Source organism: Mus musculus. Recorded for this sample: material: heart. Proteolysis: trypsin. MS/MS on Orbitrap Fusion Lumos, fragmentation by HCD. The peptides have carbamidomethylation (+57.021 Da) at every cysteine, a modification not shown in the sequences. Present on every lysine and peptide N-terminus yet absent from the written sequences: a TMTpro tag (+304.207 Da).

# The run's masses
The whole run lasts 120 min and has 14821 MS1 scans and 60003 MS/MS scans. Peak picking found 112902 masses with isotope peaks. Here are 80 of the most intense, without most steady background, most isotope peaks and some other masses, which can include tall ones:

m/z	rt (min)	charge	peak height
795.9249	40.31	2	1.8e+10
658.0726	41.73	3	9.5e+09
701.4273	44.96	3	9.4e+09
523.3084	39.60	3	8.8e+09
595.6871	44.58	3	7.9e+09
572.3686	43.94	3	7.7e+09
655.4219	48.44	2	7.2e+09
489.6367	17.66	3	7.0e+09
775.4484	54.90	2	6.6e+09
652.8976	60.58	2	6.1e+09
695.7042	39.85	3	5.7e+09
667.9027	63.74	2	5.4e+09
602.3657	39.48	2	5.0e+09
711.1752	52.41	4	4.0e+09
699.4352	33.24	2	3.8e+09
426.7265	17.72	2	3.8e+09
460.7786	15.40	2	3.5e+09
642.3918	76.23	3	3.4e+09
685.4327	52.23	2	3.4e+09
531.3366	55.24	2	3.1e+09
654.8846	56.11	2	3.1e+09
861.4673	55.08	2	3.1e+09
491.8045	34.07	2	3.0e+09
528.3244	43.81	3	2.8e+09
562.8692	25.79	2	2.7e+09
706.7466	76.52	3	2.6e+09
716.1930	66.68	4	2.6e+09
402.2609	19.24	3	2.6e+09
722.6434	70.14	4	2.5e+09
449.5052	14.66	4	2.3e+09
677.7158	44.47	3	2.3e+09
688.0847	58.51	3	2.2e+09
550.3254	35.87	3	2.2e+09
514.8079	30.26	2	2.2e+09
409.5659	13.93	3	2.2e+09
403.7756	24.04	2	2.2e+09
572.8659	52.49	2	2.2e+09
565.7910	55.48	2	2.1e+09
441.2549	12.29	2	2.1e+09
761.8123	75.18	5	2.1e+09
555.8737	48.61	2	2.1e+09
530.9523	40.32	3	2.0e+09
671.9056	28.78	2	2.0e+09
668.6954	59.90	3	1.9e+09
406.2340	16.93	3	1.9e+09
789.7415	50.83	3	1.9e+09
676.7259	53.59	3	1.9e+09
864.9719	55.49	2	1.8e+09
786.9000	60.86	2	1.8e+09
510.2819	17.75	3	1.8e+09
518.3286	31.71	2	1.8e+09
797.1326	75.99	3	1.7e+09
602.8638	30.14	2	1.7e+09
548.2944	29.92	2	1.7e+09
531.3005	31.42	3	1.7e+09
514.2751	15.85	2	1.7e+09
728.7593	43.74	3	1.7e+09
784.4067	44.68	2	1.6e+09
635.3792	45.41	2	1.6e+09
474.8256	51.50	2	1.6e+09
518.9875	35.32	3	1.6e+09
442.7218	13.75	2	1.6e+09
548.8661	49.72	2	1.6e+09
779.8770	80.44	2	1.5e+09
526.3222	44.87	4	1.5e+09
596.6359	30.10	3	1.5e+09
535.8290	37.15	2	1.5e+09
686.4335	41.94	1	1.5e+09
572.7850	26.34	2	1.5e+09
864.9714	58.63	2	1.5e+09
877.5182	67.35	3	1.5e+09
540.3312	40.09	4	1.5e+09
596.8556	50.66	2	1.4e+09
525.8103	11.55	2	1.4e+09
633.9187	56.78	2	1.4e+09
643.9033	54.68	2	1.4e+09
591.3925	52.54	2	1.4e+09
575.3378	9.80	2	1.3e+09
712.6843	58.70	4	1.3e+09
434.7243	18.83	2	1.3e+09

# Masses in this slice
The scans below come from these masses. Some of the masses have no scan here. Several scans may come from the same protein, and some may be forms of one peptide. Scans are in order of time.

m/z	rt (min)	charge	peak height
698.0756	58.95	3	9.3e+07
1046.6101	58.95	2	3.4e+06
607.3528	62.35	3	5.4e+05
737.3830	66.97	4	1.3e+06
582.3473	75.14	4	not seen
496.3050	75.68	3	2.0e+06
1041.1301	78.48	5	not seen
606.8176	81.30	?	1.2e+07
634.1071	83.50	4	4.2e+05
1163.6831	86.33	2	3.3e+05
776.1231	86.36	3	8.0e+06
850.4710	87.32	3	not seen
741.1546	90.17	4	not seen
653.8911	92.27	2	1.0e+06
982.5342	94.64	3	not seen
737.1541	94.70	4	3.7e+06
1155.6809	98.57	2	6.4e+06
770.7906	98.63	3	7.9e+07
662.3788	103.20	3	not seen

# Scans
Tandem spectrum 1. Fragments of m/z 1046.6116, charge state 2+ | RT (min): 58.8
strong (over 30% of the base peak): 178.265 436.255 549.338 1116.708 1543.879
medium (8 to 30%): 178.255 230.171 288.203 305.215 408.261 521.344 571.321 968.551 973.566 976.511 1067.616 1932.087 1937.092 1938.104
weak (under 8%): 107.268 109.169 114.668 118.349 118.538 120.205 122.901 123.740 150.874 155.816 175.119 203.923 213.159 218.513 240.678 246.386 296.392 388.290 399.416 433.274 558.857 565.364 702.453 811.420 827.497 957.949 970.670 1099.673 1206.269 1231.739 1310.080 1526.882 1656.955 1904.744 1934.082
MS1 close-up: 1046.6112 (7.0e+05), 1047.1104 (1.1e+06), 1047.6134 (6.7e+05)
Peak annotations: 175.119 is y1; 288.203 is y2; 571.321 is y5; 1116.708 is y7; 558.857 is y7^2; 1231.739 is y8; 1543.879 is y11; 1656.955 is y12; 436.255 is b1; 549.338 is b2; 976.511 is b6; 1099.673 is y7-17; 408.261 is a1; 521.344 is a2; 973.566 is internal PTNDLK; 305.215 is cleaved tag
Top candidate: MIPTNDLKPGELR [secure, 99%]
Source protein: Cytochrome c oxidase subunit 2 (Mtco2, P00405)

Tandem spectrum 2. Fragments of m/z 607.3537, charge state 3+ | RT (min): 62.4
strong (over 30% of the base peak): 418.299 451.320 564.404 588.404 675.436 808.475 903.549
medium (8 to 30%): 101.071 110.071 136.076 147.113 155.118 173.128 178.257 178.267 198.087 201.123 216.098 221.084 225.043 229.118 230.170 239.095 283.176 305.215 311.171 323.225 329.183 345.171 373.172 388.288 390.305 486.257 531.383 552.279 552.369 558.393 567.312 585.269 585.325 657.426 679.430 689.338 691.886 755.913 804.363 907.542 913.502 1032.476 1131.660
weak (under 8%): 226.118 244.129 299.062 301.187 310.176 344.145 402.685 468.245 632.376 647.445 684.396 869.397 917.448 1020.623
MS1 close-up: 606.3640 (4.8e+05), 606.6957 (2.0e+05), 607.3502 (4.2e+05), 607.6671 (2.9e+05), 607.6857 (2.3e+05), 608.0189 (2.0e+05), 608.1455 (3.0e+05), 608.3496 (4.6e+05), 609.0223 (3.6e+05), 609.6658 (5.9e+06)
Peak annotations: 451.320 is y1; 913.502 is y5; 418.299 is b1; 531.383 is b2; 808.475 is b4; 907.542 is b5; 1020.623 is b6; 390.305 is a1; 136.076 is Imm-Y; 305.215 is cleaved tag
Top candidate: LLYNVLM[+15.9949]SDK [probable, 95%]
Source protein: Microtubule-actin cross-linking factor 1, isoforms 1/2/3/4 (Macf1, Q9QXZ0)

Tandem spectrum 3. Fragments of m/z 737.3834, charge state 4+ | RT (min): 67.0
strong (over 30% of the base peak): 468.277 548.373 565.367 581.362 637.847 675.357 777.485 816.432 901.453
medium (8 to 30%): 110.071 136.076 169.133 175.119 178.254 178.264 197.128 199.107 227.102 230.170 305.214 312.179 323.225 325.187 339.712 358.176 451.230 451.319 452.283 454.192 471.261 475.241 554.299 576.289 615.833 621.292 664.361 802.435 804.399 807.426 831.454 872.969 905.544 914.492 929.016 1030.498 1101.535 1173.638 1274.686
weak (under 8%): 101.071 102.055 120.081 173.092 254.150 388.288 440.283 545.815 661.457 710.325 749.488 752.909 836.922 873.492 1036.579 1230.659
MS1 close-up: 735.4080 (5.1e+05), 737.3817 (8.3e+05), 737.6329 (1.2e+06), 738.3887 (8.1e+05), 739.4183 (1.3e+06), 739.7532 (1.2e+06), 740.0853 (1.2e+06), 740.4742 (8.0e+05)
Peak annotations: 175.119 is y1; 312.179 is y2; 475.241 is y3; 576.289 is y4; 675.357 is y5; 804.399 is y6; 901.453 is y7; 451.230 is y7^2; 1030.498 is y8; 1101.535 is y9; 836.922 is y14^2; 452.283 is b1; 565.367 is b2; 1036.579 is b6; 1173.638 is b7; 1274.686 is b8; 637.847 is b8^2; 816.432 is b11^2; 872.969 is b12^2; 807.426 is b11-18^2; 914.492 is b13-18^2; 173.092 is internal TA; 199.107 is internal TP; 227.102 is internal EP; 358.176 is internal PPY; 471.261 is internal PPYL; 710.325 is internal PPNYHT; 102.055 is Imm-E; 110.071 is Imm-H; 120.081 is Imm-F; 136.076 is Imm-Y; 305.214 is cleaved tag
Top candidate: FIPPNYHTPPYLTAEPEVTYHR [secure, 99%]
Source protein: [Pyruvate dehydrogenase [acetyl-transferring]]-phosphatase 1, mitochondrial (Pdp1, Q3UV70)

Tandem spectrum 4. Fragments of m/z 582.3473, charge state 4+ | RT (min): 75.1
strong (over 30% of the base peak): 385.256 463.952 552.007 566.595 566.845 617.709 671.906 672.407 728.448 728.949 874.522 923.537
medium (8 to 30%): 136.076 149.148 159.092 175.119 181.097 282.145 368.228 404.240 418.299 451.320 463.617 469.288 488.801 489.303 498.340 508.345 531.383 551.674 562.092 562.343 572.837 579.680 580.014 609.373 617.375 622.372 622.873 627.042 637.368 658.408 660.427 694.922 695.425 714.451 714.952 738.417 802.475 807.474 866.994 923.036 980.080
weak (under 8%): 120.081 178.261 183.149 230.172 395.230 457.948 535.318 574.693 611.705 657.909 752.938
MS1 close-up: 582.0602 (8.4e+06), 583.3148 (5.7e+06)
Peak annotations: 175.119 is y1; 385.256 is y3; 498.340 is y4; 418.299 is b1; 531.383 is b2; 660.427 is b3; 874.522 is b5; 572.837 is b7^2; 622.372 is b8^2; 671.906 is b9^2; 728.448 is b10^2; 368.228 is y3-17; 609.373 is y5-18; 807.474 is y7-64; 469.288 is internal NRVV; 622.873 is b8^2 iso1; 672.407 is b9^2 iso1; 728.949 is b10^2 iso1
Top candidate: LLEVDNRVVLPM[+15.9949]ELPIR [probable, 90%]
Source protein: Cytochrome c oxidase subunit 2 (Mtco2, P00405)

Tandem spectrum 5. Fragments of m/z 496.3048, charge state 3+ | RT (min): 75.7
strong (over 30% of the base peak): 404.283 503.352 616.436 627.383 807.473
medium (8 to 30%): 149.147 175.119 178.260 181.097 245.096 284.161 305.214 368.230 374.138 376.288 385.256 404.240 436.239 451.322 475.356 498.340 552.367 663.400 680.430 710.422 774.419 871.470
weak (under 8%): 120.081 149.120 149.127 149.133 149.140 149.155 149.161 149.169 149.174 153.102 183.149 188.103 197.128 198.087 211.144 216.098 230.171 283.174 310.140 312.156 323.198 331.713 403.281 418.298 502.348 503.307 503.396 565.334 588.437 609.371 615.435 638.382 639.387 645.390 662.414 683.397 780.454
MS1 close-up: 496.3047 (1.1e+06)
Compared with scan 4, the neutral mass is about 839.47 Da lighter. The peaks in common include scan 4's y1, y3 and y4.
Peak annotations: 175.119 is y1; 385.256 is y3; 498.340 is y4; 627.383 is y5; 774.419 is y6; 871.470 is y7; 436.239 is y7^2; 404.283 is b1; 503.352 is b2; 616.436 is b3; 368.230 is y3-17; 609.371 is y5-18; 710.422 is y6-64; 807.473 is y7-64; 404.240 is y7-64^2; 376.288 is a1; 475.356 is a2; 588.437 is a3; 183.149 is internal LP-28; 211.144 is internal LP; 245.096 is internal PM[+15.9949]; 374.138 is internal PM[+15.9949]E; 305.214 is cleaved tag
Top candidate: VVLPM[+15.9949]ELPIR [secure, 99%]
Source protein: Cytochrome c oxidase subunit 2 (Mtco2, P00405)

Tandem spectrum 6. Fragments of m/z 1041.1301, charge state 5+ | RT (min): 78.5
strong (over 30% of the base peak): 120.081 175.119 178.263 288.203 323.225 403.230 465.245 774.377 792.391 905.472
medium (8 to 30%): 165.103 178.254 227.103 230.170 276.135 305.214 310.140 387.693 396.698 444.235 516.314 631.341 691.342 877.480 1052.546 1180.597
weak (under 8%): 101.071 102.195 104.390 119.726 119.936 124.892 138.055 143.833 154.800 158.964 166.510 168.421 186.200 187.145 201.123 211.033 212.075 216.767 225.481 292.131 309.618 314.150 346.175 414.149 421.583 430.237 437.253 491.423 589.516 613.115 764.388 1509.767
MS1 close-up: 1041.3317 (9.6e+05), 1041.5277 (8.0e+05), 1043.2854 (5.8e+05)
Peak annotations: none made
Top candidate: unknown

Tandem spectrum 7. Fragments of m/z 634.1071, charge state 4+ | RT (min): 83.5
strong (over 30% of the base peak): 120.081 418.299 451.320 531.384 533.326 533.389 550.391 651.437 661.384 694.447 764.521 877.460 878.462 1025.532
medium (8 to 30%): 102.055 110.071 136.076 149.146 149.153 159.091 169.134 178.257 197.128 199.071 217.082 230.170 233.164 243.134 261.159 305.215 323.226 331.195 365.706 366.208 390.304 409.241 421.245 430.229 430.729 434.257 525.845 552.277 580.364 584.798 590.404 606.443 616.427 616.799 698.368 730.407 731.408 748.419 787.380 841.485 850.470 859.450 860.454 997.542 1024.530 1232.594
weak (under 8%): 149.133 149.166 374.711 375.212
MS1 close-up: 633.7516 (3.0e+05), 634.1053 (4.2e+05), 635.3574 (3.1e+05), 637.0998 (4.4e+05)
Peak annotations: 451.320 is y1; 550.391 is y2; 651.437 is y3; 764.521 is y4; 418.299 is b1; 531.384 is b2; 694.447 is b3; 841.485 is b4; 1232.594 is b7; 390.304 is a1; 102.055 is Imm-E; 136.076 is Imm-Y; 305.215 is cleaved tag
Top candidate: ILYM[+15.9949]M[+15.9949]DEINNPVLTVK [secure, 99%]
Source protein: Cytochrome c oxidase subunit 2 (Mtco2, P00405)

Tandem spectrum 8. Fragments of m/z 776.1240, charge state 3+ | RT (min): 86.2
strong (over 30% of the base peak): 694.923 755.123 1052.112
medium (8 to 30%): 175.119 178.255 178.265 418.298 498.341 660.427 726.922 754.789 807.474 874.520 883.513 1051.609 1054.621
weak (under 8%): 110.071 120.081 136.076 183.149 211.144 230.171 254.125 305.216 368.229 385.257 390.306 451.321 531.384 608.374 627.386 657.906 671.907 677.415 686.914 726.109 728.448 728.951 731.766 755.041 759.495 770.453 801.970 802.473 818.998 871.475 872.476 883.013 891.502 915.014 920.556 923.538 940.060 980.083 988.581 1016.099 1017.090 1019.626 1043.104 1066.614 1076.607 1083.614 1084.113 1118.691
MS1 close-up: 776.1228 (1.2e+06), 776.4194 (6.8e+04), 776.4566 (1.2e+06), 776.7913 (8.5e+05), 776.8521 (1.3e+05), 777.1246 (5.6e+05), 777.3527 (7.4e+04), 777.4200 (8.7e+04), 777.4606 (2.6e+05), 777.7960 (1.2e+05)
The same neutral mass as scan 4, in a different charge state, but 11 min later. Shared peaks include that scan's b2, b3, b5, b9^2, b10^2, y1, y3 and y4.
Peak annotations: 175.119 is y1; 385.257 is y3; 498.341 is y4; 627.386 is y5; 871.475 is y7; 1083.614 is y9; 726.922 is y12^2; 418.298 is b1; 531.384 is b2; 660.427 is b3; 759.495 is b4; 874.520 is b5; 671.907 is b9^2; 728.448 is b10^2; 915.014 is b13^2; 368.229 is y3-17; 807.474 is y7-64; 920.556 is y8-64; 1019.626 is y9-64; 1118.691 is y10-64; 694.923 is y12-64^2; 390.306 is a1; 754.789 is parent-64^3; 770.453 is parent-17^3; 305.216 is cleaved tag; 728.951 is b10^2 iso1; 872.476 is y7 iso1
Top candidate: LLEVDNRVVLPM[+15.9949]ELPIR [secure, 99%]
Source protein: Cytochrome c oxidase subunit 2 (Mtco2, P00405)

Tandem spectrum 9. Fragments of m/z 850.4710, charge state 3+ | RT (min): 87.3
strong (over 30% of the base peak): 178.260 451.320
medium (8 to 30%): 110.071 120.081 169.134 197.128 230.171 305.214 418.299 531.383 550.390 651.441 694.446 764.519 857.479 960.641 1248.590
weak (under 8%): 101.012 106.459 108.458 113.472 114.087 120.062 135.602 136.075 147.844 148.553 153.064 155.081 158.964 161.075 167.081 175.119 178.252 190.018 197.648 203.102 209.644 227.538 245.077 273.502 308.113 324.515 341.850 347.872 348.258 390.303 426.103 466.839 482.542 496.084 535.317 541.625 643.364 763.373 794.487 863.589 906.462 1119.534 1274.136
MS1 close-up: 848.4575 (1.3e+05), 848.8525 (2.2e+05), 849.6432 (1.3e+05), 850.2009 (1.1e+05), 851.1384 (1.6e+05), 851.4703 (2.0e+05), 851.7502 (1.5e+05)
Relative to scan 7, this peptide measures about 15.99 Da heavier. The peaks in common include that scan's b1, b2, b3, y1, y2, y3 and y4. Moved by the same mass: scan 7's b4 to 857.479, b7 to 1248.590.
Peak annotations: 451.320 is y1; 550.390 is y2; 651.441 is y3; 764.519 is y4; 863.589 is y5; 960.641 is y6; 418.299 is b1; 531.383 is b2; 694.446 is b3; 857.479 is b4; 1119.534 is b6; 1248.590 is b7; 390.303 is a1; 426.103 is internal M[+31.9898]M[+15.9949]D; 136.075 is Imm-Y; 305.214 is cleaved tag
Top candidate: ILYM[+31.9898]M[+15.9949]DEINNPVLTVK [probable, 90%]
Source protein: Cytochrome c oxidase subunit 2 (Mtco2, P00405)

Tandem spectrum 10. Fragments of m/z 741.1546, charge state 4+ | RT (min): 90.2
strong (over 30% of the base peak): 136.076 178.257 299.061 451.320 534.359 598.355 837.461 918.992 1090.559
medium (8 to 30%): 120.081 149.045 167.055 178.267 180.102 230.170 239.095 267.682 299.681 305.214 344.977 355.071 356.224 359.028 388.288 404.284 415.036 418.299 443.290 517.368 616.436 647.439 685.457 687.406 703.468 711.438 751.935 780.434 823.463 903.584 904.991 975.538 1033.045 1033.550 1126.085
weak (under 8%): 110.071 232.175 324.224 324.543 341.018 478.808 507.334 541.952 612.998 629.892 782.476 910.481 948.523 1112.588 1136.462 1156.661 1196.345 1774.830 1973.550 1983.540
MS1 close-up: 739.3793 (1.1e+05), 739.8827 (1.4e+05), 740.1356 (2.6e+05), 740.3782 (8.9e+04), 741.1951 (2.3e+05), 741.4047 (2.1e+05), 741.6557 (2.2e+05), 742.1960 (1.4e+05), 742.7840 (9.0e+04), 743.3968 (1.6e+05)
Peak annotations: 451.320 is y1; 598.355 is y2; 299.681 is y2^2; 711.438 is y3; 356.224 is y3^2; 782.476 is y4; 404.284 is b1; 517.368 is b2; 616.436 is b3; 703.468 is b4; 903.584 is b6; 629.892 is b10^2; 687.406 is b11^2; 751.935 is b12^2; 780.434 is b13^2; 837.461 is b14^2; 918.992 is b15^2; 975.538 is b16^2; 1033.045 is b17^2; 1090.559 is b18^2; 1126.085 is b19^2; 534.359 is y2-64; 267.682 is y2-64^2; 647.439 is y3-64; 324.224 is y3-64^2; 685.457 is b4-18; 910.481 is b15-17^2; 136.076 is Imm-Y; 305.214 is cleaved tag; 1033.550 is b17^2 iso1
Top candidate: VLVSLSAAGRDEGNYLDDALM[+15.9949]K [secure, 99%]
Source protein: Annexin A4 (Anxa4, P97429)

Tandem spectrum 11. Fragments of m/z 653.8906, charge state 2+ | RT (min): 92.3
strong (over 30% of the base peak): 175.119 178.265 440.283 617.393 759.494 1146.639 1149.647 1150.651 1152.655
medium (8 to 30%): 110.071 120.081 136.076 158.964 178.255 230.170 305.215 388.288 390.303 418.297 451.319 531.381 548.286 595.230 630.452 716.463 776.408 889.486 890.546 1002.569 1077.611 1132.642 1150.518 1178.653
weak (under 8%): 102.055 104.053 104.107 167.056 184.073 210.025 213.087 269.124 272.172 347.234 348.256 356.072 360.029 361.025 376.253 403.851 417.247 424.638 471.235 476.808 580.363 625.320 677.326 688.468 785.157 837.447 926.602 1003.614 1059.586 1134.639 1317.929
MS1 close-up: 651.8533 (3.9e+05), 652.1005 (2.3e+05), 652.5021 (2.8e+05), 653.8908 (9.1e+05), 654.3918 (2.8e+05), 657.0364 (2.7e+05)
Peak annotations: 175.119 is y1; 417.247 is y3; 548.286 is y4; 677.326 is y5; 776.408 is y6; 889.486 is y7; 418.297 is b1; 531.381 is b2; 630.452 is b3; 759.494 is b4; 890.546 is b5; 1003.614 is b6; 1132.642 is b7; 390.303 is a1; 102.055 is Imm-E; 104.053 is Imm-M; 305.215 is cleaved tag
Top candidate: LIVEMLER [secure, 99%]
Source protein: Microtubule-actin cross-linking factor 1, isoforms 1/2/3/4 (Macf1, Q9QXZ0)

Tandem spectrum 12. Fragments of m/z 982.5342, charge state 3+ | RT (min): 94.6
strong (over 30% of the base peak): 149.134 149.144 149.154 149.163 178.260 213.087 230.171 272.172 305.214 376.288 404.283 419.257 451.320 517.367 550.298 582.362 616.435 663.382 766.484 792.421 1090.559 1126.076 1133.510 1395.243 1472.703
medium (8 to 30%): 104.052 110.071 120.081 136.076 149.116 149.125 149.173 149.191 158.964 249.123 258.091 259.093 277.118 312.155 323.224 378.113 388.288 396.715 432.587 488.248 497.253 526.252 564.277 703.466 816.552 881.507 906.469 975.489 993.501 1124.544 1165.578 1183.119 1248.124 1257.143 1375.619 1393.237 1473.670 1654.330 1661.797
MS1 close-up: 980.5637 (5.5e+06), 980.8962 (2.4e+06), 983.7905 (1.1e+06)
Against scan 10, the neutral mass is about 16.01 Da lighter. The peaks in common include scan 10's b1, b2, b3, b4, b18^2, b19^2 and y1. Moved by the same mass: that scan's y4 to 766.484.
Peak annotations: 451.320 is y1; 582.362 is y2; 766.484 is y4; 881.507 is y5; 1165.578 is y19^2; 404.283 is b1; 517.367 is b2; 616.435 is b3; 703.466 is b4; 816.552 is b5; 1090.559 is b18^2; 1126.076 is b19^2; 376.288 is a1; 104.052 is Imm-M; 136.076 is Imm-Y; 305.214 is cleaved tag
Top candidate: VLVSLSAAGRDEGNYLDDALMK [probable, 90%]
Source protein: Annexin A4 (Anxa4, P97429)

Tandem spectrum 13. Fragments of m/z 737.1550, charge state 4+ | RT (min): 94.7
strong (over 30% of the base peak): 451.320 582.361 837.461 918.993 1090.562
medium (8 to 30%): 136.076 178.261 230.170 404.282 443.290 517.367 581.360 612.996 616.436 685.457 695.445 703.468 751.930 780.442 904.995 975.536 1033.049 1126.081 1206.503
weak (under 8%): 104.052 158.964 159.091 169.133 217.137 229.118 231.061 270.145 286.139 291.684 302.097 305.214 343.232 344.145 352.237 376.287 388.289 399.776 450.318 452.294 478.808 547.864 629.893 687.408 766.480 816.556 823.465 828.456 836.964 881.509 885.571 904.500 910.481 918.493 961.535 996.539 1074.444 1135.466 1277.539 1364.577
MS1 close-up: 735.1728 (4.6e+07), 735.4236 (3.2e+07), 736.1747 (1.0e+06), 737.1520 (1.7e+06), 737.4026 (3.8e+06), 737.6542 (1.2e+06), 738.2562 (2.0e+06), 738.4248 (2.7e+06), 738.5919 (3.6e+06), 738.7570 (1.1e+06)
The same neutral mass as scan 12, at another charge and at about the same time. The peaks in common include scan 12's b4, b5, b18^2, b19^2, y1, y2, y4 and y5.
Peak annotations: 451.320 is y1; 582.361 is y2; 291.684 is y2^2; 695.445 is y3; 766.480 is y4; 881.509 is y5; 996.539 is y6; 404.282 is b1; 517.367 is b2; 616.436 is b3; 703.468 is b4; 816.556 is b5; 629.893 is b10^2; 687.408 is b11^2; 751.930 is b12^2; 780.442 is b13^2; 837.461 is b14^2; 918.993 is b15^2; 975.536 is b16^2; 1033.049 is b17^2; 1090.562 is b18^2; 1126.081 is b19^2; 685.457 is b4-18; 885.571 is b6-18; 828.456 is b14-18^2; 910.481 is b15-17^2; 376.287 is a1; 229.118 is internal LD; 231.061 is internal DD; 302.097 is internal DEG; 344.145 is internal LDD; 104.052 is Imm-M; 136.076 is Imm-Y; 305.214 is cleaved tag
Top candidate: VLVSLSAAGRDEGNYLDDALMK [secure, 99%]
Source protein: Annexin A4 (Anxa4, P97429)

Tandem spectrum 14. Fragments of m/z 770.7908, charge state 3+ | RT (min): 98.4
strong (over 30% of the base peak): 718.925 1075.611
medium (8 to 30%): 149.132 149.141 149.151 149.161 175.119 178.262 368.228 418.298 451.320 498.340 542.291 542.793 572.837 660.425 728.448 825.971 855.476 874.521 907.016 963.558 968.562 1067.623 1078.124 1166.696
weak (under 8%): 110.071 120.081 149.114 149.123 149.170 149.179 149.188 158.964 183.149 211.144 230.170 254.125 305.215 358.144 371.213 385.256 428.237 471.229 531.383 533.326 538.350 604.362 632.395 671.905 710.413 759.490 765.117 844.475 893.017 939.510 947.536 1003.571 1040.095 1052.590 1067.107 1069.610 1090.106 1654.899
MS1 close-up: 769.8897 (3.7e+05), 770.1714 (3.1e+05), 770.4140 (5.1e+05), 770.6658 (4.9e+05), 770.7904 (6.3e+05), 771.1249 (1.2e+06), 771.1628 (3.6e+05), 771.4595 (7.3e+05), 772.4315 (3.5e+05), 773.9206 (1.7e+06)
Relative to scan 8, this peptide measures about 16.00 Da lighter. Shared peaks include that scan's b3, b4, b5, b9^2, b10^2, y1, y3 and y4. Moved by the same mass, divided by the ion's charge: that scan's b13^2 to 907.016, y7 to 855.476, y9 to 1067.623, y12^2 to 718.925.
Peak annotations: 175.119 is y1; 385.256 is y3; 498.340 is y4; 855.476 is y7; 428.237 is y7^2; 968.562 is y8; 1067.623 is y9; 1166.696 is y10; 718.925 is y12^2; 825.971 is y14^2; 418.298 is b1; 531.383 is b2; 660.425 is b3; 759.490 is b4; 874.521 is b5; 572.837 is b7^2; 671.905 is b9^2; 728.448 is b10^2; 907.016 is b13^2; 963.558 is b14^2; 368.228 is y3-17; 710.413 is y12-17^2; 1003.571 is b15-17^2; 765.117 is parent-17^3; 183.149 is internal LP-28; 211.144 is internal LP; 358.144 is internal PME; 471.229 is internal LPME; 305.215 is cleaved tag
Top candidate: LLEVDNRVVLPMELPIR [secure, 99%]
Source protein: Cytochrome c oxidase subunit 2 (Mtco2, P00405)

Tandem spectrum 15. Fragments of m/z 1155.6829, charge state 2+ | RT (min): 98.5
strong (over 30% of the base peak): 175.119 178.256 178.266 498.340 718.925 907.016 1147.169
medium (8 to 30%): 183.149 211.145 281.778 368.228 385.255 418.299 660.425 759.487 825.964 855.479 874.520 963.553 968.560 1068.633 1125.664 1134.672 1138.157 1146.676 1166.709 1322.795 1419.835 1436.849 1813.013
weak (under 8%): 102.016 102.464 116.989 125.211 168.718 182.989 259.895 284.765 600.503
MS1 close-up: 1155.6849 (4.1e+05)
The same neutral mass as scan 14, at another charge and at about the same time. Shared peaks include that scan's y1, y3, y4, y7, y8, y10, y12^2 and y14^2.
Peak annotations: 175.119 is y1; 385.255 is y3; 498.340 is y4; 855.479 is y7; 968.560 is y8; 1166.709 is y10; 1322.795 is y11; 1436.849 is y12; 718.925 is y12^2; 825.964 is y14^2; 418.299 is b1; 660.425 is b3; 759.487 is b4; 874.520 is b5; 1813.013 is b13; 907.016 is b13^2; 963.553 is b14^2; 1068.633 is b16^2; 368.228 is y3-17; 1419.835 is y12-17; 1146.676 is parent-18^2; 1147.169 is parent-17^2; 183.149 is internal LP-28; 211.145 is internal LP
Top candidate: LLEVDNRVVLPMELPIR [secure, 99%]
Source protein: Cytochrome c oxidase subunit 2 (Mtco2, P00405)

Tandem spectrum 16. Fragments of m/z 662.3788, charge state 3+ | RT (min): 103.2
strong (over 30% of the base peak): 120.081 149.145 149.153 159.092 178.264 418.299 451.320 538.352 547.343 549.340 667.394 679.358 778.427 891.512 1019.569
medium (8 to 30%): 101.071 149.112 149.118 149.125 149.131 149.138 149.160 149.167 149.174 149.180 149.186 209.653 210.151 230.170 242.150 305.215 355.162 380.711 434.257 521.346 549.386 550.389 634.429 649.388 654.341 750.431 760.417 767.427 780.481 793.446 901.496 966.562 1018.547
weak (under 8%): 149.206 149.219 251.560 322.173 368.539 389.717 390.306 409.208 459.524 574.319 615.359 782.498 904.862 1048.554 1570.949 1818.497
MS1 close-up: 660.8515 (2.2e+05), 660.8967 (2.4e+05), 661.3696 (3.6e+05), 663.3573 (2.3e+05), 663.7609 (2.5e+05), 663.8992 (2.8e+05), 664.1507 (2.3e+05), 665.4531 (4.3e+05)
Peak annotations: 451.320 is y1; 538.352 is y2; 667.394 is y3; 780.481 is y4; 966.562 is y5; 434.257 is b1; 679.358 is b4; 778.427 is b5; 891.512 is b6; 1019.569 is b7; 649.388 is y3-18; 767.427 is y11-18^2; 574.319 is b3-18; 760.417 is b5-18; 750.431 is a5; 101.071 is Imm-Q; 159.092 is Imm-W; 305.215 is cleaved tag
Top candidate: EASSVLQWLESK [secure, 99%]
Source protein: Microtubule-actin cross-linking factor 1, isoforms 1/2/3/4 (Macf1, Q9QXZ0)

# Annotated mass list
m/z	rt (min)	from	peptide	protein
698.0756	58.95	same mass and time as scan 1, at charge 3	MIPTNDLKPGELR	Mtco2
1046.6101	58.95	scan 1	MIPTNDLKPGELR	Mtco2
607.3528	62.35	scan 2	LLYNVLM[+15.9949]SDK	Macf1
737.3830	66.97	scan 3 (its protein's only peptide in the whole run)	FIPPNYHTPPYLTAEPEVTYHR	Pdp1 (rests on one peptide)
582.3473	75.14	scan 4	LLEVDNRVVLPM[+15.9949]ELPIR	Mtco2
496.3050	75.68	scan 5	VVLPM[+15.9949]ELPIR	Mtco2
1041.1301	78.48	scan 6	unknown	-
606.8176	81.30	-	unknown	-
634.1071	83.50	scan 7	ILYM[+15.9949]M[+15.9949]DEINNPVLTVK	Mtco2
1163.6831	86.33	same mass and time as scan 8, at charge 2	LLEVDNRVVLPM[+15.9949]ELPIR	Mtco2
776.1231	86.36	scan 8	LLEVDNRVVLPM[+15.9949]ELPIR	Mtco2
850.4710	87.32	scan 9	ILYM[+31.9898]M[+15.9949]DEINNPVLTVK	Mtco2
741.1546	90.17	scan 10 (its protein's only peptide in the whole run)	VLVSLSAAGRDEGNYLDDALM[+15.9949]K	Anxa4 (rests on one peptide)
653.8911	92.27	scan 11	LIVEMLER	Macf1
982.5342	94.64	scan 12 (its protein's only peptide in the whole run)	VLVSLSAAGRDEGNYLDDALMK	Anxa4 (rests on one peptide)
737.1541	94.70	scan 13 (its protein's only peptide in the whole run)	VLVSLSAAGRDEGNYLDDALMK	Anxa4 (rests on one peptide)
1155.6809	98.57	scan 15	LLEVDNRVVLPMELPIR	Mtco2
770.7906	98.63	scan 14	LLEVDNRVVLPMELPIR	Mtco2
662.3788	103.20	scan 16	EASSVLQWLESK	Macf1

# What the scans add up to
- Scans 1, 4, 5, 7, 8, 9, 14 and 15: 4 peptides of Cytochrome c oxidase subunit 2 (Mtco2, P00405). These scans cover residues 83-98 and 122-151 of its 227 residues.
- Scans 2, 11 and 16: 3 peptides of Microtubule-actin cross-linking factor 1, isoforms 1/2/3/4 (Macf1, Q9QXZ0). These scans cover residues 408-415, 2349-2358 and 4435-4446 of its 7354 residues.